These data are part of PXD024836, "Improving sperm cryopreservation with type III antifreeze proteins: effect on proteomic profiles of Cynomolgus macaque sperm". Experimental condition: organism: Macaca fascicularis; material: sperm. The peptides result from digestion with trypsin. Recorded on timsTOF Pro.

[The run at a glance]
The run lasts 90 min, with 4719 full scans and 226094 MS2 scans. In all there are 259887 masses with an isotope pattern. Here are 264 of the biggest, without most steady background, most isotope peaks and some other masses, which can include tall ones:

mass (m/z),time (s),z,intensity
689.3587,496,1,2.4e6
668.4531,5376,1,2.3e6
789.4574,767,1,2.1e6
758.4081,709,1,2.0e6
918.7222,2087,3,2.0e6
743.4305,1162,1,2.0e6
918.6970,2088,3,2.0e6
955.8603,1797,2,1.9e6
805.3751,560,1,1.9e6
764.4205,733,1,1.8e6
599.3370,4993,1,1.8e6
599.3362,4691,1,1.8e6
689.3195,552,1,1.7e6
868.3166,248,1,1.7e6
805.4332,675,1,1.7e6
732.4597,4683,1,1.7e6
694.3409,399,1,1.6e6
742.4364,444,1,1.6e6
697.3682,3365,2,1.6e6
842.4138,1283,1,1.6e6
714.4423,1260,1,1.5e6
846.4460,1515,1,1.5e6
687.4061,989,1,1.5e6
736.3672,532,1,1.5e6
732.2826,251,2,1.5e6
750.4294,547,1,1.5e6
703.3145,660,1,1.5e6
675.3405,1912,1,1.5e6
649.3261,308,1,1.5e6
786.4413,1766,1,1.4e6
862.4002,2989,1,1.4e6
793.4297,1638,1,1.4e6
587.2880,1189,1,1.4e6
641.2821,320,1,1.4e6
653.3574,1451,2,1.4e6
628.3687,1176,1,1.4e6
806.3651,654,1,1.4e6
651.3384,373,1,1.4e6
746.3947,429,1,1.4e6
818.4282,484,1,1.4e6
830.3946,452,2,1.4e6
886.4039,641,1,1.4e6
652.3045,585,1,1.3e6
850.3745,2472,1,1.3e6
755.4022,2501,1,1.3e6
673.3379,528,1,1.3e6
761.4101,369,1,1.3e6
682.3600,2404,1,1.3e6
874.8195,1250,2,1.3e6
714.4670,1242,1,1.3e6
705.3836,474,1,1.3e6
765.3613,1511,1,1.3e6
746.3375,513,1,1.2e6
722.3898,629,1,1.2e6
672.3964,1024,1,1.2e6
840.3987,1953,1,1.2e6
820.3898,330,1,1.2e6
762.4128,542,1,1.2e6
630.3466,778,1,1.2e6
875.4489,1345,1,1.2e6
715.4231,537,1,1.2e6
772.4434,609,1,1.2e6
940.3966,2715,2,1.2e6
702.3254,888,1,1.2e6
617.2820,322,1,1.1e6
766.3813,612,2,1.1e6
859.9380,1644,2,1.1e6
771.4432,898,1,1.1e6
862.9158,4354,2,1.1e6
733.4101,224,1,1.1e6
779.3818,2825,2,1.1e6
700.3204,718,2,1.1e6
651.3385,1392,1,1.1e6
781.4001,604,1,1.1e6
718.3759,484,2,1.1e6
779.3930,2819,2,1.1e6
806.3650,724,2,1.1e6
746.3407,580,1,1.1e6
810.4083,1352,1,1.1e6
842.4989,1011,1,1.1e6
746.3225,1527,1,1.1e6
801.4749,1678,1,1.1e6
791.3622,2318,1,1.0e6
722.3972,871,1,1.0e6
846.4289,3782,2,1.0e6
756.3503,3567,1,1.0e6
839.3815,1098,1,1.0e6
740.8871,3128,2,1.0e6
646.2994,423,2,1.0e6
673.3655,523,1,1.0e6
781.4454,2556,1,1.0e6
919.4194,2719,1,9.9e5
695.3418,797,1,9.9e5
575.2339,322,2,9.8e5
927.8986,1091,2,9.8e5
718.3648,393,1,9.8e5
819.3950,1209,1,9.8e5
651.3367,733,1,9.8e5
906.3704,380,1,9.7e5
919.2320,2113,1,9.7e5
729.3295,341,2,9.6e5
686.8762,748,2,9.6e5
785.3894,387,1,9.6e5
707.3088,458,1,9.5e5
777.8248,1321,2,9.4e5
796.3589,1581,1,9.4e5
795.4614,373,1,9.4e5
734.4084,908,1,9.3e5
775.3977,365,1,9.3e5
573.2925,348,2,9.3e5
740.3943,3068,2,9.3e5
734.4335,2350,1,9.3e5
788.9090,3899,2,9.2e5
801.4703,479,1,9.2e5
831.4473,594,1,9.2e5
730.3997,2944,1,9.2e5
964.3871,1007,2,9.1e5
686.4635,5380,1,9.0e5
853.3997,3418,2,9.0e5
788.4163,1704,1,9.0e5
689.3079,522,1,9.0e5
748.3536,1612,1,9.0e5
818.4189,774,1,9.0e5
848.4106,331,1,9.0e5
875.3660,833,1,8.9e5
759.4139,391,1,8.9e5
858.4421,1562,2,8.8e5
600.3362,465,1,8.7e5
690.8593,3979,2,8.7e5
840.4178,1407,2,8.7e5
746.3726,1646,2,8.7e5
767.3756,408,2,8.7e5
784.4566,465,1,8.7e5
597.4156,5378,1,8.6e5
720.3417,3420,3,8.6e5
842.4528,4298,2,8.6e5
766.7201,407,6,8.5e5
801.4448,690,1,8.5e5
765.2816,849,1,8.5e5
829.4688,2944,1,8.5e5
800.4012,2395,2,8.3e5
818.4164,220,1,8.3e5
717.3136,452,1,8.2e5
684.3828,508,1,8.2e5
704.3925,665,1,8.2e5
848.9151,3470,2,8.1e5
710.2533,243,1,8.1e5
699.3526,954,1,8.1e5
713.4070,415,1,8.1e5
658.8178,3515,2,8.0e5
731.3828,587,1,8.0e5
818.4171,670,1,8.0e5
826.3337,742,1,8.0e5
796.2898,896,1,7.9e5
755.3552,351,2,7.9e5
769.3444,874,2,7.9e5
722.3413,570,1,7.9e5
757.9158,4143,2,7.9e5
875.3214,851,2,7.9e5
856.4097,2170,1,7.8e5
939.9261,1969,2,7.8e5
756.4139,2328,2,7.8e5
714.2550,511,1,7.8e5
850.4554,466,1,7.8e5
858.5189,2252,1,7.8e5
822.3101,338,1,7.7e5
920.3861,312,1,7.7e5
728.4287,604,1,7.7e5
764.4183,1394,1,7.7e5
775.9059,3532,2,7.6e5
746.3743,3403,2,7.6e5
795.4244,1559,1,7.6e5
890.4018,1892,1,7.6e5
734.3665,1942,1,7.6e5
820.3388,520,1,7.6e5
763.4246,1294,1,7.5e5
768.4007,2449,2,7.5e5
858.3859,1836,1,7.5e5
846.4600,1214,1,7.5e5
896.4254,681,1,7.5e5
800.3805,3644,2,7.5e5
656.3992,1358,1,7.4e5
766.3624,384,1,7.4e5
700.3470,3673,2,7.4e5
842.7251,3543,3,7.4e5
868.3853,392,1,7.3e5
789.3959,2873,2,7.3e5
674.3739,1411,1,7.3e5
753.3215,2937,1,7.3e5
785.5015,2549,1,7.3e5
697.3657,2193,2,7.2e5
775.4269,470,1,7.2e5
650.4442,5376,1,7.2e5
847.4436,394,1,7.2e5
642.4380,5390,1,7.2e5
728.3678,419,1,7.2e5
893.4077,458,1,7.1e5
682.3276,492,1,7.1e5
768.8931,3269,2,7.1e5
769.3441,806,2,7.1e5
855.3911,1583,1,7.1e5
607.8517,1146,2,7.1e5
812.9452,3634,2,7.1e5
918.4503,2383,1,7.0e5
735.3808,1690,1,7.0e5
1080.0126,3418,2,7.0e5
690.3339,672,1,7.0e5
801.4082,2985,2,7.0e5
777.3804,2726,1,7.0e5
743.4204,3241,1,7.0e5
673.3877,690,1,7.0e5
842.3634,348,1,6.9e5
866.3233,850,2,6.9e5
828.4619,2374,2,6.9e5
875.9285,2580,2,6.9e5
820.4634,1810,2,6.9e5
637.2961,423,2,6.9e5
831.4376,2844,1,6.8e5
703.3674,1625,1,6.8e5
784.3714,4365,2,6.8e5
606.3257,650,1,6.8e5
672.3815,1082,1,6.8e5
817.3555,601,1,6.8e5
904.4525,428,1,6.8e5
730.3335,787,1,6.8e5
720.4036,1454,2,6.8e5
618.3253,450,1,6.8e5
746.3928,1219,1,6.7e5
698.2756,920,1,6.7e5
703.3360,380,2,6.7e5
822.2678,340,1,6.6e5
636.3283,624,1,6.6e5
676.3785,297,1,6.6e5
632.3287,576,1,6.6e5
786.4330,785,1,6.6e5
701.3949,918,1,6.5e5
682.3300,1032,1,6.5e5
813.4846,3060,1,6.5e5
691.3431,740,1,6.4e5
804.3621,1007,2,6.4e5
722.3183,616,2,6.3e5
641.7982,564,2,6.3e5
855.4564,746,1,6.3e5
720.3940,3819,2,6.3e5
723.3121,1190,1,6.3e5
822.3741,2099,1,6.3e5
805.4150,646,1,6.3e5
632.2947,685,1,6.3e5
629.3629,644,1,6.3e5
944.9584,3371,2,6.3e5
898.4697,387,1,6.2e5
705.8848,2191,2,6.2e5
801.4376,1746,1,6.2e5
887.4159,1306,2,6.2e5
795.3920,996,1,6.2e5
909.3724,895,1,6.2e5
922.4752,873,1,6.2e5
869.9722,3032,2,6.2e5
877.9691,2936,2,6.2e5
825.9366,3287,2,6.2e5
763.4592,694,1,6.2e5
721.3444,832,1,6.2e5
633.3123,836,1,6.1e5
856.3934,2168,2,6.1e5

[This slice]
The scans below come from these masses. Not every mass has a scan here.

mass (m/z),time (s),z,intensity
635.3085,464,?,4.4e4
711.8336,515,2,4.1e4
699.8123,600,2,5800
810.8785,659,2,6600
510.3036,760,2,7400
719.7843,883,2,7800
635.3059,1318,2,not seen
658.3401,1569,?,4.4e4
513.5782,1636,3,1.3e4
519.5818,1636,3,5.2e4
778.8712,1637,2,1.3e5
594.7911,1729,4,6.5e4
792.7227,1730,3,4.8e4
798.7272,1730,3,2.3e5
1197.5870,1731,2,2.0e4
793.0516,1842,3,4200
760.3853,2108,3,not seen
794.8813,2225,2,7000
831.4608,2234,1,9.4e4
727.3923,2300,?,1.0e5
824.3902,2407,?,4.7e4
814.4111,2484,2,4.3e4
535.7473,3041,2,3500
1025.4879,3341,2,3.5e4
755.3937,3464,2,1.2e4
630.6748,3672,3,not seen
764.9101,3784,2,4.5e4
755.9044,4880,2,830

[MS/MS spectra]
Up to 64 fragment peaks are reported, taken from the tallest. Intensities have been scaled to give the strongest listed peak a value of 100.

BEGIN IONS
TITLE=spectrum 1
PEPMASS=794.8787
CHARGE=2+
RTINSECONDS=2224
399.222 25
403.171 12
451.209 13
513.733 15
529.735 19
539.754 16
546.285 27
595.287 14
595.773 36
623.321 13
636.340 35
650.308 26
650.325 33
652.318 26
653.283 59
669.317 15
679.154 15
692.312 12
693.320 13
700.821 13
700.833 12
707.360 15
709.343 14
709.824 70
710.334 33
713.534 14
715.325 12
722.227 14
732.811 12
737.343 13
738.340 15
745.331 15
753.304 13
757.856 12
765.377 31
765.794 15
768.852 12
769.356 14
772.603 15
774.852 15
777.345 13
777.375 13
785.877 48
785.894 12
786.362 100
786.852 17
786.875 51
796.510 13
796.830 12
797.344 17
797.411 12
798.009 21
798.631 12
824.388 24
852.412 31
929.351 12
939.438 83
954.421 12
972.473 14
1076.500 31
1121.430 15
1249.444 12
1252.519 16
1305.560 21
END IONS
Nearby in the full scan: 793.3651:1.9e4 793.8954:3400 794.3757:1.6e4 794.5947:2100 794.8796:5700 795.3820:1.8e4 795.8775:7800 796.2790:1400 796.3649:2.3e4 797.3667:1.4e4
Interpretation: GLLDNHSSEFNVTR
Est. probability: 99%
Assigned peaks:
786.362,precursor-NH3²⁺
939.438,y8
709.824,y12²⁺
653.283,y11²⁺
785.877,precursor-H2O²⁺
595.773,y10²⁺
636.340,y5
650.325,b6
852.412,y7
765.377,y6
1076.500,y9
399.222,b4
824.388,b8
1305.560,y11
737.343,b7
757.856,y13-NH3²⁺
700.833,y12-H2O²⁺

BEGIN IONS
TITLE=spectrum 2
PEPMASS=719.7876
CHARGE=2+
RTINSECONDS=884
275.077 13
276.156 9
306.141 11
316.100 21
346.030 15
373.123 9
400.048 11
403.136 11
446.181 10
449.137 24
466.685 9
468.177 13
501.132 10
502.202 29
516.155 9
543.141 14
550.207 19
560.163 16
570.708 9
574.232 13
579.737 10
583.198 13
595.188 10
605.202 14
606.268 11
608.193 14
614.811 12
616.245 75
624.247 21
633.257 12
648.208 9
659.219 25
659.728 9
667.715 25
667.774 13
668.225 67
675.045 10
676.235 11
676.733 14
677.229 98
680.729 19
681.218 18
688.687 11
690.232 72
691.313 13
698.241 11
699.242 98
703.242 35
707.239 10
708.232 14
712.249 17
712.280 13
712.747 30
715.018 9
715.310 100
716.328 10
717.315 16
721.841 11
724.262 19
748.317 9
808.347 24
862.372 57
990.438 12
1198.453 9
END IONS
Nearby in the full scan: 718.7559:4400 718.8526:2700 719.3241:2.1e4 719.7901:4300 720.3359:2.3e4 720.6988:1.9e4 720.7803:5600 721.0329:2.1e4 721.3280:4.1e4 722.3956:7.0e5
Interpretation: SSNC[+57.0215]QFVNSVC[+57.0215]H
Est. probability: 90%
Assigned peaks:
715.310,y6
616.245,y5
862.372,y7
502.202,y4
449.137,b4
316.100,y2
624.247,y10-NH3²⁺
724.262,b6
560.163,b5-NH3
990.438,y8
403.136,internal NC[+57.0215]Q
707.239,b6-NH3

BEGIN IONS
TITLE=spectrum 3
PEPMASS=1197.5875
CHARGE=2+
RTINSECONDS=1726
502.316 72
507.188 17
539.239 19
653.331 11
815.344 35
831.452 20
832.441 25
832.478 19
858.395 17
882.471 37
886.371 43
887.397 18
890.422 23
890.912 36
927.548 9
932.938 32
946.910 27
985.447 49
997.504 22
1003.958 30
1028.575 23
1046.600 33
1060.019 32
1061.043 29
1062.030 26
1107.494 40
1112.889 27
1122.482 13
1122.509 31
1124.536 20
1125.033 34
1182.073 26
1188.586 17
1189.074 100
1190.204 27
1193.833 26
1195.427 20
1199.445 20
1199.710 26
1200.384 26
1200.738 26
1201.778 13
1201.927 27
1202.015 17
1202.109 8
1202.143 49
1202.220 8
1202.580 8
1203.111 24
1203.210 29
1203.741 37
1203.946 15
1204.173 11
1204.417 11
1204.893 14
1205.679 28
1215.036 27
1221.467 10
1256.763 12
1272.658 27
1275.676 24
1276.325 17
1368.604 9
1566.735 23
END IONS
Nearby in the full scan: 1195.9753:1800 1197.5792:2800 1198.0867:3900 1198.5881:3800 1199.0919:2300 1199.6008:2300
Interpretation: LC[+57.0215]QHFEAVHSGTPVTNNLLEK
Est. probability: 99%
Assigned peaks:
1189.074,precursor-NH3²⁺
502.316,y4
985.447,b8
886.371,b7
815.344,b6
1125.033,b20²⁺ M+1
1060.019,b19²⁺
1122.509,b9
1061.043,y19²⁺
1272.658,y12
831.452,y7
1124.536,b20²⁺
539.239,b4
1188.586,precursor-H2O²⁺

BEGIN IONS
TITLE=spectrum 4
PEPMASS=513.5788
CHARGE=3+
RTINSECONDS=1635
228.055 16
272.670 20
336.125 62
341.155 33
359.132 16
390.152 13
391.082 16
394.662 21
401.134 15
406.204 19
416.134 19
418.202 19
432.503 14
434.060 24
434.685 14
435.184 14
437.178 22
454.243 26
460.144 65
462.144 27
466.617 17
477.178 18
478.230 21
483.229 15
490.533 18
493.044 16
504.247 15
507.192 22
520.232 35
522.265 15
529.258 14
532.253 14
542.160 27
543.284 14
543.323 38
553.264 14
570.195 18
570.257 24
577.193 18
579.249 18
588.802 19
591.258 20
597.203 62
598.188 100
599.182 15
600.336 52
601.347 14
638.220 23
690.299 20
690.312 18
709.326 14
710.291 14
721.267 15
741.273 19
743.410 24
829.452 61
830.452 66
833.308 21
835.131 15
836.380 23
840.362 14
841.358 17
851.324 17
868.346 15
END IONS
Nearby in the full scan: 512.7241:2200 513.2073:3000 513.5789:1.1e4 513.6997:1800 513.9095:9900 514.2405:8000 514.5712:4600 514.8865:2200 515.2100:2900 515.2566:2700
Interpretation: C[+57.0215]TTD[-18.0106]HISAAGPWLK
Est. probability: 15%
Not ruled out: C[+57.0215]T[-18.0106]TDHISAAGPWLK (prob. 10%); C[+57.0215]TT[-18.0106]DHISAAGPWLK (prob. 10%)
Assigned peaks for the leading candidate:
460.144,b4
597.203,b5
829.452,y8
600.336,y5
543.323,y4
588.802,y11²⁺
868.346,b8
840.362,a8
434.685,b8²⁺
435.184,b8²⁺ M+1
710.291,b6
390.152,b7-H2O²⁺

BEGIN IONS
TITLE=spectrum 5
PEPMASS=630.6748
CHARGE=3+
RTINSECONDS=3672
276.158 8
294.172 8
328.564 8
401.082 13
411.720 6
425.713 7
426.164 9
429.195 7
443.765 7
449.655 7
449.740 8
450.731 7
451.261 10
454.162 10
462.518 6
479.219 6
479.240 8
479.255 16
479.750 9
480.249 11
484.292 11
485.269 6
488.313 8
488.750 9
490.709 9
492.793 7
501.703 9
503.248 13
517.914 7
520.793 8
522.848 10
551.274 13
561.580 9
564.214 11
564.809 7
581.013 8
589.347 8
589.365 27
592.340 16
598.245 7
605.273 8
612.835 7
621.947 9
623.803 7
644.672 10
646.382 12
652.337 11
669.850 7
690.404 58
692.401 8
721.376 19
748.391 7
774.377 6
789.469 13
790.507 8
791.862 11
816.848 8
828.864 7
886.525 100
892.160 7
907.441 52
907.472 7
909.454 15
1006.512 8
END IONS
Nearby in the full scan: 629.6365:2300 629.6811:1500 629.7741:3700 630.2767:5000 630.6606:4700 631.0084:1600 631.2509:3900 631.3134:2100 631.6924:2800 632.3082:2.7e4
Interpretation: DLHLLEEGPPVTTVLTR
Est. probability: 99%
Assigned peaks:
886.525,y8
690.404,y6
907.441,b8
589.365,y5
721.376,b6
479.255,b4
592.340,b5
789.469,y7
551.274,b10²⁺
451.261,a4
488.313,y4
276.158,y2
429.195,internal LEEG
425.713,b7²⁺
443.765,y8²⁺

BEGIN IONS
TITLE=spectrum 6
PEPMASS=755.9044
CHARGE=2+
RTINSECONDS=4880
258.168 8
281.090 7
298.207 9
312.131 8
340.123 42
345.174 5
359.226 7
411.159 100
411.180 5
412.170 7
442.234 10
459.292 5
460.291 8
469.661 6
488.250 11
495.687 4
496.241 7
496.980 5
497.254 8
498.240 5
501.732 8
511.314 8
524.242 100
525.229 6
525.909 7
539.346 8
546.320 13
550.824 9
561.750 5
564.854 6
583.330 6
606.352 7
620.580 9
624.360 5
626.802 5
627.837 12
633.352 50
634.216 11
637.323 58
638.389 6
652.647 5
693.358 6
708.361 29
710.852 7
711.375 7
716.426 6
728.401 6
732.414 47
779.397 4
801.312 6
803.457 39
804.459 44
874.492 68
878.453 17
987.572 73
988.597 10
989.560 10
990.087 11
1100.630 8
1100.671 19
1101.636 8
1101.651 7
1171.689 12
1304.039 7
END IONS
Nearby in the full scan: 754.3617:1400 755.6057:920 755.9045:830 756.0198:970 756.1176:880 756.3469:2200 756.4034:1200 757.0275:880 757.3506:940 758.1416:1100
Interpretation: ND[-18.0106]GAAILAAVSSIAQK
Est. probability: 85%
Assigned peaks:
411.159,b5
524.242,b6
987.572,y10
874.492,y9
637.323,b7
633.352,y6
732.414,y7
340.123,b4
803.457,y8
708.361,b8
1100.671,y11
546.320,y5
1171.689,y12
298.207,internal AIL
459.292,y4
345.174,internal AVSS
779.397,b9

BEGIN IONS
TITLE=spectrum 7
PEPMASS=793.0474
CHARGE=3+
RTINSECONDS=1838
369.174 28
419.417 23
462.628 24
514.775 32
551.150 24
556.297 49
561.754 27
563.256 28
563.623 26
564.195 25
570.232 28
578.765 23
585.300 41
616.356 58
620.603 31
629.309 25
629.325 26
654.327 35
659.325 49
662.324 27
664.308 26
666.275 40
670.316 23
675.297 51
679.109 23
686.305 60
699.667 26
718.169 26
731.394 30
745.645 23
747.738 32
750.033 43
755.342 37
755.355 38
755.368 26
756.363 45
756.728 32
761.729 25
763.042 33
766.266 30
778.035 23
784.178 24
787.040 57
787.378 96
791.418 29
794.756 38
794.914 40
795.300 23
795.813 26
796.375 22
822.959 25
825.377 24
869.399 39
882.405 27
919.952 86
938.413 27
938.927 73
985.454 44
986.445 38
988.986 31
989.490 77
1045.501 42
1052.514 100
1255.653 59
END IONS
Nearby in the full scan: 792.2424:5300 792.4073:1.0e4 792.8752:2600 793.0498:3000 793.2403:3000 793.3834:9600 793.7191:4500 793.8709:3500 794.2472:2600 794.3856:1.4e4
Interpretation: LC[+57.0215]QHFEAVHSGTPVTN[-17.0265]NLLEK
Est. probability: 30%
Not ruled out: LC[+57.0215]QHFEAVHSGTPVTNN[-17.0265]LLEK (prob. 5%)
Assigned peaks for the leading candidate:
1052.514,y19²⁺
787.378,precursor-NH3³⁺
919.952,y17²⁺
686.305,b5
1255.653,y12
616.356,y5
787.040,precursor-H2O³⁺
675.297,b12-H2O²⁺
556.297,y10²⁺
659.325,y18³⁺
985.454,b8
755.355,y20³⁺
986.445,b18-NH3²⁺
561.754,b9²⁺
938.413,b17²⁺

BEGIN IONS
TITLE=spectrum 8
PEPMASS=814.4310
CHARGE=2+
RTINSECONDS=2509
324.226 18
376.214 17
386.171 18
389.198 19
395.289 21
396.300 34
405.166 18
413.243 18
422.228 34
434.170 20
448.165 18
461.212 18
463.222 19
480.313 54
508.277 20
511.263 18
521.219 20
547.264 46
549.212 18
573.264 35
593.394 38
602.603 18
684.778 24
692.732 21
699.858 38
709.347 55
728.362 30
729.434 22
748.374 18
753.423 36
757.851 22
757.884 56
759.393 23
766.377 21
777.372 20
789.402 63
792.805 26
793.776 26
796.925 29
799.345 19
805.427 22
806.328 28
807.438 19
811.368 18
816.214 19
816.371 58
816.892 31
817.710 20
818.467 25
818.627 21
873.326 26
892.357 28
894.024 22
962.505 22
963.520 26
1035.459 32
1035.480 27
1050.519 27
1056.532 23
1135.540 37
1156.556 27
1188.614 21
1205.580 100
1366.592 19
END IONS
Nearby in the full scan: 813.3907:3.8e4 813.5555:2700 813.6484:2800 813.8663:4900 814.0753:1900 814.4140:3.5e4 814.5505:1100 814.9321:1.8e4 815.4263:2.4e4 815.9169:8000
Interpretation: LPLVAVC[+57.0215]QVTSTPDK
Est. probability: 90%
Assigned peaks:
1205.580,y11
757.884,y14²⁺
480.313,internal PLVAV
547.264,y5
593.394,b6
753.423,b7
1035.480,y9
963.520,b9-NH3
805.427,precursor-H2O²⁺
389.198,internal VTST
324.226,b3

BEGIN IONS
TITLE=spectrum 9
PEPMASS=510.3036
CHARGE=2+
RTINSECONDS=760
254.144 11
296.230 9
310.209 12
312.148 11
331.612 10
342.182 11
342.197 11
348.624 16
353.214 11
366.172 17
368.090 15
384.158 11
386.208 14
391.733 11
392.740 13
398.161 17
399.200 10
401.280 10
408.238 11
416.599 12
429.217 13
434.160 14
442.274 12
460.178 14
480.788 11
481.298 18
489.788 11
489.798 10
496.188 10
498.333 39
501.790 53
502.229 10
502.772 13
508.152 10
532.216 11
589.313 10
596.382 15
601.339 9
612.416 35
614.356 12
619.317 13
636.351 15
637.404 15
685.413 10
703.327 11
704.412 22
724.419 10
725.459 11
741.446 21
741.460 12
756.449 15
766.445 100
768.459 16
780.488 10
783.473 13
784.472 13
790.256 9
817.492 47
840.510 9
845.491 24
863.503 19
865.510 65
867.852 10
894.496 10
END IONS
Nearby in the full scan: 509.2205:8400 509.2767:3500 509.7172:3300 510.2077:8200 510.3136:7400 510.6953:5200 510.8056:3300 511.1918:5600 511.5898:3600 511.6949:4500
Interpretation: HVERPILR
Est. probability: 98%
Assigned peaks:
766.445,y6-NH3
865.510,y7-NH3
501.790,precursor-NH3²⁺
817.492,a7
498.333,y4
845.491,b7
366.172,b3
637.404,y5-NH3
619.317,b5
783.473,y6
401.280,y3

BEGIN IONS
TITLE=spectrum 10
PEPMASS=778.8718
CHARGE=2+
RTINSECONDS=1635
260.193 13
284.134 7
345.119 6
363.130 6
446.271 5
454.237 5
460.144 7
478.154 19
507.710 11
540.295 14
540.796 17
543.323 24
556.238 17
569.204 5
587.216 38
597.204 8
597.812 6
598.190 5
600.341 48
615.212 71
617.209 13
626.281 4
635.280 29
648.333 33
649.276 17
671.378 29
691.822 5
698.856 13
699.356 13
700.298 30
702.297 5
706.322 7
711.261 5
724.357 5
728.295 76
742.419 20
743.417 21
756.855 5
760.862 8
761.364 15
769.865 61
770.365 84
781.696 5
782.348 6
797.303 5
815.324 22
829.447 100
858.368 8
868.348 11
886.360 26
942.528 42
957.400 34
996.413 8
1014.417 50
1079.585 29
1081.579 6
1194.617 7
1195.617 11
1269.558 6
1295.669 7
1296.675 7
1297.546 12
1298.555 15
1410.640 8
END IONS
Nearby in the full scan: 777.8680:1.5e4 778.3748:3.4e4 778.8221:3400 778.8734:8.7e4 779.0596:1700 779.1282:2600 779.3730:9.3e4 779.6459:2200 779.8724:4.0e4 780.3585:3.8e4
Interpretation: C[+57.0215]TTDHISAAGPWLK
Est. probability: 99%
Assigned peaks:
829.447,y8
770.365,precursor-NH3²⁺
728.295,b6
615.212,b5
769.865,precursor-H2O²⁺
1014.417,b10
600.341,y5
942.528,y9
587.216,a5
957.400,b9
648.333,y12²⁺
700.298,a6
671.378,y6
1079.585,y10
886.360,b8
543.323,y4
815.324,b7
742.419,y7
478.154,b4
649.276,b12²⁺
556.238,b11²⁺
540.796,y10²⁺ M+1
1298.555,b12 M+1
540.295,y10²⁺
699.356,y13²⁺ M+1
260.193,y2
698.856,y13²⁺
1297.546,b12
507.710,b10²⁺
868.348,b8-H2O
1195.617,y11 M+1
996.413,b10-H2O
1410.640,b13
597.204,b5-H2O
858.368,a8
1194.617,y11
460.144,b4-H2O
1296.675,y12 M+1
1295.669,y12
284.134,internal PW
345.119,b3-H2O
1269.558,a12
363.130,b3
597.812,y11²⁺
454.237,internal GPWL
446.271,y3

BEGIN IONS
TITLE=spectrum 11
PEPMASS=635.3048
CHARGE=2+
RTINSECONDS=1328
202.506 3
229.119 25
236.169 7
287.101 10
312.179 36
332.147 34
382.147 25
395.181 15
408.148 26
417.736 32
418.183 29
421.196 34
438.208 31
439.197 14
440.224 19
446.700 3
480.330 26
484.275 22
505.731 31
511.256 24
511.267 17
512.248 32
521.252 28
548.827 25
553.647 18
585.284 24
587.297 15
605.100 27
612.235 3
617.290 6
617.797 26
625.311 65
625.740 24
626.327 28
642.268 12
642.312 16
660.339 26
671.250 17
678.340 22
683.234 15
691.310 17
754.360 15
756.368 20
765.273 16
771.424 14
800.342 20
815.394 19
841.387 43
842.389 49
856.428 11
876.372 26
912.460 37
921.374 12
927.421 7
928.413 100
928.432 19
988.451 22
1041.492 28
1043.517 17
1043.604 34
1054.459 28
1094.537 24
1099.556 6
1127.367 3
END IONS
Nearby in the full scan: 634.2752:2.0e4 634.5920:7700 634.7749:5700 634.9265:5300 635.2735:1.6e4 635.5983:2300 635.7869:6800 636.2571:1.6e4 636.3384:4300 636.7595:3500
Interpretation: DILSSENAHQR
Est. probability: 99%
Assigned peaks:
625.311,y5
841.387,y7
421.196,y7²⁺
512.248,y9-H2O²⁺
1041.492,y9
521.252,y9²⁺
229.119,b2
928.432,y8
511.267,y4
754.360,y6

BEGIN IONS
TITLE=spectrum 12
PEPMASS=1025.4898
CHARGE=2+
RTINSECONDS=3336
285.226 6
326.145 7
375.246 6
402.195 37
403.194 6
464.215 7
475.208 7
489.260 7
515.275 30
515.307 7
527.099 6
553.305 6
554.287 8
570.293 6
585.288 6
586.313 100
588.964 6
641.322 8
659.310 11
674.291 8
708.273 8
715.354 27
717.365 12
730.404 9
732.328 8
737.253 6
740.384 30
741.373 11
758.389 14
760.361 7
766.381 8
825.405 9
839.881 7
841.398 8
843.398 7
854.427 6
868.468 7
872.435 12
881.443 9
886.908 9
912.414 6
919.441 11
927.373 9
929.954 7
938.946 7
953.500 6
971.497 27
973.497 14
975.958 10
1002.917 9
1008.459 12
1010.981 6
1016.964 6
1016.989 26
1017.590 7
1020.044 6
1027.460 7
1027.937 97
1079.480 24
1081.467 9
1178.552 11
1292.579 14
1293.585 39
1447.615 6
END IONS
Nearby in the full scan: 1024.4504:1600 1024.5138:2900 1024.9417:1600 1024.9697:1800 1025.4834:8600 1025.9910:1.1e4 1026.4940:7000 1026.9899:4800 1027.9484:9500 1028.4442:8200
Interpretation: SSNILGSVNVC[+57.0215]GFEPDQVK
Est. probability: 99%
Assigned peaks:
586.313,y5
402.195,b4
740.384,b8-H2O
515.275,b5
715.354,y6
971.497,b10
1016.989,precursor-NH3²⁺
1079.480,y9
758.389,b8
1292.579,y11
872.435,b9
919.441,y8
1178.552,y10
741.373,b8-NH3
730.404,a8
881.443,y16²⁺
641.322,b7-H2O
554.287,b6-H2O
489.260,y4
929.954,y17-NH3²⁺
953.500,b10-H2O
854.427,b9-H2O
1447.615,b14-NH3

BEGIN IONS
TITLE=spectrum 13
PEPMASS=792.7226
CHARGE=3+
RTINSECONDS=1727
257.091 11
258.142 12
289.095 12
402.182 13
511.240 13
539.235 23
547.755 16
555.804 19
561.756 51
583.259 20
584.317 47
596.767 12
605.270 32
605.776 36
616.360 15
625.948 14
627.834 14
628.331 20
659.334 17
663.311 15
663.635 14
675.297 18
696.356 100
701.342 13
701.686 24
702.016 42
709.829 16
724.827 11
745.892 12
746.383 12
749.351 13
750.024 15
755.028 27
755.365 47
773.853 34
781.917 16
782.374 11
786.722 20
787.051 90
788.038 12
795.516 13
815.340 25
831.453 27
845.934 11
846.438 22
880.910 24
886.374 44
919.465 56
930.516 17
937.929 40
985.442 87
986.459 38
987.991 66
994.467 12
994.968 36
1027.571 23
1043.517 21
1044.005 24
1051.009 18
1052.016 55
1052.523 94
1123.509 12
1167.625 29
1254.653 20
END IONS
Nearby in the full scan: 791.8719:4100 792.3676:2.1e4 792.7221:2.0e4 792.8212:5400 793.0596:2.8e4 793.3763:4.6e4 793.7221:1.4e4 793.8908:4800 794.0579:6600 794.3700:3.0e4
Relative to scan 3, this peptide measures about 18.01 Da lighter. Shared peaks include scan 3's b4, b6, b7, b8 and y7. Moved by the same mass, divided by the ion's charge: that scan's b19²⁺ to 1051.009, y12 to 1254.653, y19²⁺ to 1052.016.
Interpretation: LC[+57.0215]QHFEAVHSGT[-18.0106]PVTNNLLEK
Est. probability: 90%
Assigned peaks:
696.356,y13²⁺
1052.523,y19²⁺ M+1
787.051,precursor-NH3³⁺
985.442,b8
987.991,y18²⁺
919.465,y17²⁺
1052.016,y19²⁺
561.756,b9²⁺
584.317,y11²⁺
755.365,y20³⁺ M+1
886.374,b7
702.016,y19³⁺ M+1
937.929,b17²⁺
605.776,b10²⁺ M+1
605.270,b10²⁺
1167.625,y11
831.453,y7
755.028,y20³⁺
815.340,b6
880.910,b16²⁺
701.686,y19³⁺
1027.571,y9
539.235,b4
846.438,y16²⁺ M+1
1043.517,y19-NH3²⁺
786.722,precursor-H2O³⁺
628.331,y12²⁺ M+1
1254.653,y12
555.804,y10²⁺
1051.009,b19²⁺
675.297,b12²⁺
930.516,y8
616.360,y5
627.834,y12²⁺
402.182,b3
511.240,a4
289.095,internal C[+57.0215]Q
596.767,b10-NH3²⁺
994.467,b18²⁺
1123.509,y20-NH3²⁺
745.892,y14²⁺
258.142,y2-H2O
845.934,y16²⁺

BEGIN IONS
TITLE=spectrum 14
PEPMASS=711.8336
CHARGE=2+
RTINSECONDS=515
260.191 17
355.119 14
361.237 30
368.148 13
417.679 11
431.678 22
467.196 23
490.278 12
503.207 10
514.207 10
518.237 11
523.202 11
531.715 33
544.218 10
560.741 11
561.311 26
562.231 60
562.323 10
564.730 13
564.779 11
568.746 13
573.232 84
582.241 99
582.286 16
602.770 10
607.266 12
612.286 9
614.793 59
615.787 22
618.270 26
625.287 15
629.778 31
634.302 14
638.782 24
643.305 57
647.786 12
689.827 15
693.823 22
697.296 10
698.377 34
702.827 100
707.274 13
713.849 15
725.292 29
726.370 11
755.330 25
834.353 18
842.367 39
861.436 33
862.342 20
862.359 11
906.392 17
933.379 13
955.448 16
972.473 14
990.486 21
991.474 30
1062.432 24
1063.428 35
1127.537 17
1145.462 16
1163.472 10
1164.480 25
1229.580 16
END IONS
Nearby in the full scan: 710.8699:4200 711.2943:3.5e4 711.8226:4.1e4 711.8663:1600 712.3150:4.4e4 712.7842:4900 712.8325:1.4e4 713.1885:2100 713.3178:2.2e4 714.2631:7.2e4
Interpretation: HGTHEYHAETIK
Est. probability: 99%
Assigned peaks:
702.827,precursor-H2O²⁺
582.241,b10²⁺
573.232,b10-H2O²⁺
562.231,b5
614.793,y10²⁺
643.305,y11²⁺
698.377,y6
531.715,b9²⁺
861.436,y7
629.778,b11-H2O²⁺
361.237,y3
725.292,b6
561.311,y5
1062.432,b9
638.782,b11²⁺
467.196,b8²⁺
431.678,b7²⁺
990.486,y8
834.353,a7
1127.537,y9
260.191,y2
1145.462,b10-H2O
972.473,y8-H2O
634.302,y11-H2O²⁺
707.274,b6-H2O
933.379,b8
490.278,y4
862.359,b7
1163.472,b10
697.296,a6
544.218,b5-H2O

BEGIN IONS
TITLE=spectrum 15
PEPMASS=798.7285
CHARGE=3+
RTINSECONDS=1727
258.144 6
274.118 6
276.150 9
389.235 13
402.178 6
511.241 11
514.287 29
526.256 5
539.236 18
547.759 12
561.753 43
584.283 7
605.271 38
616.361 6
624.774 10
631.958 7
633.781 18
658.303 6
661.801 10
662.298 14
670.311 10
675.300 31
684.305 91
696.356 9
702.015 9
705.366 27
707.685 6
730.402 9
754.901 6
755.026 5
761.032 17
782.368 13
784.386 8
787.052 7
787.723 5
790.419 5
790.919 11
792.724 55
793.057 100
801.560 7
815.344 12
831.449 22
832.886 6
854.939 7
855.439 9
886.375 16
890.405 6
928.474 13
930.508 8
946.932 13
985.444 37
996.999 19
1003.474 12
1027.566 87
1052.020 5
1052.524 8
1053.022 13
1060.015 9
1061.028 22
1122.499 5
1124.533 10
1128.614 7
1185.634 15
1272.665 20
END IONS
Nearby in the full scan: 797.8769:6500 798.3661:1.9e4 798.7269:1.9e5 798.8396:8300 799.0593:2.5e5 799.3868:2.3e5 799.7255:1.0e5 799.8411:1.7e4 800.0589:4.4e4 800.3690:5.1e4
Same neutral mass as scan 3, in a different charge state and at about the same time. Recurring here: that scan's b7, b8, b9, b19²⁺, b20²⁺, y7, y12 and y19²⁺.
Interpretation: LC[+57.0215]QHFEAVHSGTPVTNNLLEK
Est. probability: 99%
Assigned peaks:
793.057,precursor-NH3³⁺
684.305,b12²⁺
1027.566,y9
792.724,precursor-H2O³⁺
561.753,b9²⁺
605.271,b10²⁺
985.444,b8
675.300,b12-H2O²⁺
514.287,y9²⁺
705.366,y13²⁺
1061.028,y19²⁺
831.449,y7
1272.665,y12
996.999,y18²⁺
633.781,b11²⁺
539.236,b4
761.032,y20³⁺
886.375,b7
1185.634,y11
946.932,b17²⁺
389.235,y3
1053.022,y19-NH3²⁺ M+1
782.368,b14²⁺
928.474,y17²⁺
815.344,b6
1003.474,b18²⁺
511.241,a4
1124.533,b20²⁺
624.774,b11-H2O²⁺
855.439,y16²⁺ M+1
1060.015,b19²⁺
276.150,y2
696.356,y13-H2O²⁺
730.402,y6
930.508,y8
1052.524,y19-NH3²⁺
854.939,y16²⁺
1128.614,y10
402.178,b3
707.685,y19³⁺
754.901,y14²⁺
616.361,y5
258.144,y2-H2O
274.118,b2
832.886,b15²⁺
790.419,y15²⁺
526.256,internal PVTNN
1122.499,b9
1052.020,y19-H2O²⁺

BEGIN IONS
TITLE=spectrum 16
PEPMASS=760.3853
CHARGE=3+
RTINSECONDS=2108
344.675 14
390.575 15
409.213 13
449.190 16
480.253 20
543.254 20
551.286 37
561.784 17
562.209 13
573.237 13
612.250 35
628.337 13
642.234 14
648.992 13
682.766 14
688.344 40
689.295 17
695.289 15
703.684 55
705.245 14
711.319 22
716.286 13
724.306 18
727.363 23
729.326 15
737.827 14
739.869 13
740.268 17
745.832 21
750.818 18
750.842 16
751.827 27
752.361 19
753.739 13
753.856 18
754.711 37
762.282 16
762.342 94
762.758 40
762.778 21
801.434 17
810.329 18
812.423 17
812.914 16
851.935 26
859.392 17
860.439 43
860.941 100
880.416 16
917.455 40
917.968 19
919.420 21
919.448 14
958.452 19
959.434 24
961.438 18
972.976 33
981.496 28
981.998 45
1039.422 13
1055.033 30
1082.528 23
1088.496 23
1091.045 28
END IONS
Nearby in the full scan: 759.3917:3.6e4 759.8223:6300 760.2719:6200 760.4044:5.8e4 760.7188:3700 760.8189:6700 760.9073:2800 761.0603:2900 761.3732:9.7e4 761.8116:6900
Interpretation: VAFQNPQTHVIENLHAAAYR
Est. probability: 99%
Assigned peaks:
703.684,y18³⁺
981.998,y17²⁺ M+1
860.439,y15²⁺
688.344,y6
917.455,y16²⁺
754.711,precursor-NH3³⁺
551.286,y5
972.976,y17-NH3²⁺
1055.033,y18²⁺
981.496,y17²⁺
851.935,y15-NH3²⁺
727.363,y19³⁺
480.253,y4
543.254,b5-NH3
561.784,b10²⁺
801.434,y7
344.675,y6²⁺
409.213,y3
739.869,b13²⁺

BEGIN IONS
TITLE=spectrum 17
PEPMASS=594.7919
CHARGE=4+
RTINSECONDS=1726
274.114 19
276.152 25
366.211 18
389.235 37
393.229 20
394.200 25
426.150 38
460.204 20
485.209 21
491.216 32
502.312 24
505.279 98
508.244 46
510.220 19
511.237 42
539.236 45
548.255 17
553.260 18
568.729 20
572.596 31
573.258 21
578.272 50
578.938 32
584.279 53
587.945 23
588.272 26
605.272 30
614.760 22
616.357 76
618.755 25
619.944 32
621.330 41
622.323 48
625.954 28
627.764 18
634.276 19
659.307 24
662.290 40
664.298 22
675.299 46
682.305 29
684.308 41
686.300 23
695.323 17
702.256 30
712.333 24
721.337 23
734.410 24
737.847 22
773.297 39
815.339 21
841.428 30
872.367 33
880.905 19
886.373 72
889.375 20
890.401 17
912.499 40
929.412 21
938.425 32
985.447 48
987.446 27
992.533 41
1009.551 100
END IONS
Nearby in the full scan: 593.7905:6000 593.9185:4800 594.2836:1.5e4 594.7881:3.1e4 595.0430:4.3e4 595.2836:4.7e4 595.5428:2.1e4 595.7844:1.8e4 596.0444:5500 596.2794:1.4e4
The same neutral mass as scan 13, in a different charge state and at about the same time. A modification may sit on another residue here, which would move the fragments between the two sites. The peaks in common include that scan's b4, b6, b7, b8, b10²⁺, b16²⁺ and y5.
Interpretation: LC[+57.0215]QHFEAVHSGTPVT[-18.0106]NNLLEK
Est. probability: 85%
Assigned peaks:
1009.551,y9
505.279,y9²⁺
616.357,y5
886.373,b7
985.447,b8
508.244,internal PVT[-18.0106]NN
675.299,b12-H2O²⁺
539.236,b4
511.237,a4
992.533,y9-NH3
621.330,internal PVT[-18.0106]NNL
684.308,b12²⁺
912.499,y8
426.150,internal C[+57.0215]QH
389.235,y3
605.272,b10²⁺
276.152,y2
502.312,y4
686.300,b5
815.339,b6
485.209,internal HFEA
929.412,b17-NH3²⁺
274.114,b2
880.905,b16²⁺

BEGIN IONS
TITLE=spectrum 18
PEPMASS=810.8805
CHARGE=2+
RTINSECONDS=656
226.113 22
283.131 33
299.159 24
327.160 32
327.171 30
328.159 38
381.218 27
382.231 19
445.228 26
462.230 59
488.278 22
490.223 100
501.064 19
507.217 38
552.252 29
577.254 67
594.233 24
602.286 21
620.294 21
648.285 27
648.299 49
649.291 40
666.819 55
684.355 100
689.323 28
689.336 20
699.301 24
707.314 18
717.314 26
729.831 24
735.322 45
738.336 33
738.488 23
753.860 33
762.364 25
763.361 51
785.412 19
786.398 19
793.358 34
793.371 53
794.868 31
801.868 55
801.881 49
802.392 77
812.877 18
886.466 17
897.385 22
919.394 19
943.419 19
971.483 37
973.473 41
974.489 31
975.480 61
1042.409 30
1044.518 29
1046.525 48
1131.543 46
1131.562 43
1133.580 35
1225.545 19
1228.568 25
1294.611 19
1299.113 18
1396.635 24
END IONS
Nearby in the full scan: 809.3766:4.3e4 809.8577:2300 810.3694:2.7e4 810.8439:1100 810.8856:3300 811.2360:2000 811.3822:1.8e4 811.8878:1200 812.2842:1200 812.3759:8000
Interpretation: PQTYSASTTTTTPHK
Est. probability: 90%
Assigned peaks:
684.355,y6
490.223,b4
802.392,precursor-NH3²⁺
577.254,b5
462.230,a4
801.881,precursor-H2O²⁺
648.299,b6
735.322,b7
1131.562,y11
973.473,y9
753.860,y14-NH3²⁺
327.171,b3
1044.518,y10
381.218,y3
717.314,b7-H2O
762.364,y14²⁺
226.113,b2
620.294,a6
689.336,y13-H2O²⁺
785.412,y7
919.394,b9-H2O
1294.611,y12
886.466,y8

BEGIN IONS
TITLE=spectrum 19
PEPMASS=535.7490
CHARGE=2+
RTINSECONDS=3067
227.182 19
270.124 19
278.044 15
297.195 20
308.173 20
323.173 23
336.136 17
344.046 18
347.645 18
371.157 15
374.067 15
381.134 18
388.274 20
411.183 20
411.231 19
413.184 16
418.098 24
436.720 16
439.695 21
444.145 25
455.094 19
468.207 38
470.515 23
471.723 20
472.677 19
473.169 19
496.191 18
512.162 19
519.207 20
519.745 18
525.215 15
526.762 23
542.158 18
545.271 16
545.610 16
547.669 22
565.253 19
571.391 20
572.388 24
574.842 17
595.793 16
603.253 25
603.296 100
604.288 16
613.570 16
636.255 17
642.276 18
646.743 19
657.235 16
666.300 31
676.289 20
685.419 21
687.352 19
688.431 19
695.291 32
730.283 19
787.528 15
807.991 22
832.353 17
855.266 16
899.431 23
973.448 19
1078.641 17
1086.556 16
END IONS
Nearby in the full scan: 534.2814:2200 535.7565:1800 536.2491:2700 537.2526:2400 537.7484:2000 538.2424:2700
Interpretation: PPGTDPETEK
Est. probability: 45%
Assigned peaks:
603.296,y5
468.207,b5
676.289,b7-H2O
565.253,b6
973.448,y9

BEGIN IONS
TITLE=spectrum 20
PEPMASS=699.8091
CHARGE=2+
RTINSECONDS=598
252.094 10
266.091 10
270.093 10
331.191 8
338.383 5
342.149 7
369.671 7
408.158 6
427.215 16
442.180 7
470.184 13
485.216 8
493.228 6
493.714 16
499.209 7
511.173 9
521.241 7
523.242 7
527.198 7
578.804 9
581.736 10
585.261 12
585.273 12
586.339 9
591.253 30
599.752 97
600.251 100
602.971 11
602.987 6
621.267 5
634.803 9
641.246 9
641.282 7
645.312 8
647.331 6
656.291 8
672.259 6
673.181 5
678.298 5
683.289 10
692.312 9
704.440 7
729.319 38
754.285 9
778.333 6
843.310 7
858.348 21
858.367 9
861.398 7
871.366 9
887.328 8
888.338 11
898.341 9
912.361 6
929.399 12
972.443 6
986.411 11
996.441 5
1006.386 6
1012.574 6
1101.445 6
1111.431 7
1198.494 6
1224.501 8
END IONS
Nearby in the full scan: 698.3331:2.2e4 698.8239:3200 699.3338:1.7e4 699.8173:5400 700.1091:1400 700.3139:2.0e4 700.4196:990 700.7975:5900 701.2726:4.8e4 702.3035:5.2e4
Interpretation: SLPDGAEGSGTDHR
Est. probability: 99%
Assigned peaks:
600.251,y12²⁺ M+1
599.752,y12²⁺
729.319,y7
493.714,y10²⁺
470.184,internal PDGAE
929.399,y9
585.273,y5
986.411,y10
858.367,y8
871.366,b10
1224.501,b13
656.291,y13²⁺
523.242,b6-H2O
1101.445,y11
912.361,y9-NH3
1198.494,y12

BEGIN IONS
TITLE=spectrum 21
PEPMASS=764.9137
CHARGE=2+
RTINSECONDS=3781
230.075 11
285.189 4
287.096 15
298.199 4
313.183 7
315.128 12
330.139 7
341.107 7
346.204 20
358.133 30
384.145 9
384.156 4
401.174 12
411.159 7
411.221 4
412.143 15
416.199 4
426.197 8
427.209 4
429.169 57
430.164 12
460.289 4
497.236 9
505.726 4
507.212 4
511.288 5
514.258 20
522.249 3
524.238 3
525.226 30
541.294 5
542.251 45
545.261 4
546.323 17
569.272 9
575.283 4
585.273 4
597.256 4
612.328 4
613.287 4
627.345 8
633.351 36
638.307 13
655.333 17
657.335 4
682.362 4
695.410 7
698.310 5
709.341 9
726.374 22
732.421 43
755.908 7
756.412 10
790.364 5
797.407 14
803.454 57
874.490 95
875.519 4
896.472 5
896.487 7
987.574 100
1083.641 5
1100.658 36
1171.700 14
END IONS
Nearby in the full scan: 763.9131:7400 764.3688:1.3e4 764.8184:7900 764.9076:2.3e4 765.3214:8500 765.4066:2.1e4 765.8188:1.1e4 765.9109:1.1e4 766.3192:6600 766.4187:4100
Relative to scan 6, the neutral mass is about 18.02 Da heavier. Shared peaks include scan 6's y5, y6, y7, y8, y9, y10, y11 and y12. Shifted by that mass: that scan's b4 to 358.133, b5 to 429.169, b6 to 542.251, b7 to 655.333, b8 to 726.374.
Interpretation: NDGAAILAAVSSIAQK
Est. probability: 99%
Assigned peaks:
987.574,y10
874.490,y9
803.454,y8
429.169,b5
542.251,b6
732.421,y7
1100.658,y11
633.351,y6
358.133,b4
525.226,b6-NH3
726.374,b8
514.258,a6
346.204,y3
546.323,y5
655.333,b7
412.143,b5-NH3
287.096,b3
1171.700,y12
797.407,b9
638.307,b7-NH3
315.128,internal DGAA
401.174,a5
230.075,b2
756.412,precursor-H2O²⁺ M+1
709.341,b8-NH3
341.107,b4-NH3
411.159,b5-H2O
330.139,a4
755.908,precursor-H2O²⁺
313.183,internal IAQ
896.472,b10
1083.641,y11-NH3
524.238,b6-H2O

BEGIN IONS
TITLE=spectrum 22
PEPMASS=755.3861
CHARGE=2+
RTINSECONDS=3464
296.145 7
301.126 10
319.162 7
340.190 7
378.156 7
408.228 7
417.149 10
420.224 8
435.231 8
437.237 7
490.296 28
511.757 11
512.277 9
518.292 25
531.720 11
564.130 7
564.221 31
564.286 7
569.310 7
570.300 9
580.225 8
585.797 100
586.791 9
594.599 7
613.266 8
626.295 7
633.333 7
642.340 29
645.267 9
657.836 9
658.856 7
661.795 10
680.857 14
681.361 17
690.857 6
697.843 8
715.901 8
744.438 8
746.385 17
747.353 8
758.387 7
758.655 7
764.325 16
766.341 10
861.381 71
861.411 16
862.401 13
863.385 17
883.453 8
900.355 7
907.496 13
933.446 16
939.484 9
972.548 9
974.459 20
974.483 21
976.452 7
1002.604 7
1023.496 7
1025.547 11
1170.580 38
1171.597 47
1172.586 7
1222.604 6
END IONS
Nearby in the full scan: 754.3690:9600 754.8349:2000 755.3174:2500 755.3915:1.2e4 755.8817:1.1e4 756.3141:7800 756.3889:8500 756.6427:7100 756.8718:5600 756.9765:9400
Interpretation: EPIPVLPTVHYNM
Est. probability: 99%
Assigned peaks:
585.797,y10²⁺
861.381,y7
1170.580,y10
564.221,y4
642.340,y11²⁺
518.292,b5-H2O
974.483,y8
746.385,precursor-H2O²⁺
681.361,b12²⁺ M+1
764.325,y6
680.857,b12²⁺
301.126,internal HY
435.231,internal PTVH
340.190,b3
633.333,y11-H2O²⁺
437.237,b4
690.857,y12²⁺

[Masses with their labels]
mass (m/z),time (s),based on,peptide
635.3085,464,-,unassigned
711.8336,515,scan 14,HGTHEYHAETIK
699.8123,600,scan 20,SLPDGAEGSGTDHR
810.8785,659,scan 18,PQTYSASTTTTTPHK
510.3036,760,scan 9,HVERPILR
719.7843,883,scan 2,SSNC[+57.0215]QFVNSVC[+57.0215]H
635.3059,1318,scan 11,DILSSENAHQR
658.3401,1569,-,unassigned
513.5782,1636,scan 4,C[+57.0215]TTD[-18.0106]HISAAGPWLK (only a guess)
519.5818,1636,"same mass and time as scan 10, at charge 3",C[+57.0215]TTDHISAAGPWLK
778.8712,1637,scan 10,C[+57.0215]TTDHISAAGPWLK
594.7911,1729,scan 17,LC[+57.0215]QHFEAVHSGTPVT[-18.0106]NNLLEK
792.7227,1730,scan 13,LC[+57.0215]QHFEAVHSGT[-18.0106]PVTNNLLEK
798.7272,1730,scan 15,LC[+57.0215]QHFEAVHSGTPVTNNLLEK
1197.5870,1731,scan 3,LC[+57.0215]QHFEAVHSGTPVTNNLLEK
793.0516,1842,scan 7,LC[+57.0215]QHFEAVHSGTPVTN[-17.0265]NLLEK (only a guess)
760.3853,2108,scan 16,VAFQNPQTHVIENLHAAAYR
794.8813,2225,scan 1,GLLDNHSSEFNVTR
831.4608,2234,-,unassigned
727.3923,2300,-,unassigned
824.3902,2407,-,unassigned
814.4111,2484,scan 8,LPLVAVC[+57.0215]QVTSTPDK
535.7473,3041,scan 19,PPGTDPETEK (only a guess)
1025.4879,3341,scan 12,SSNILGSVNVC[+57.0215]GFEPDQVK
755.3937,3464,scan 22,EPIPVLPTVHYNM
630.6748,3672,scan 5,DLHLLEEGPPVTTVLTR
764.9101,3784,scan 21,NDGAAILAAVSSIAQK
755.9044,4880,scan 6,ND[-18.0106]GAAILAAVSSIAQK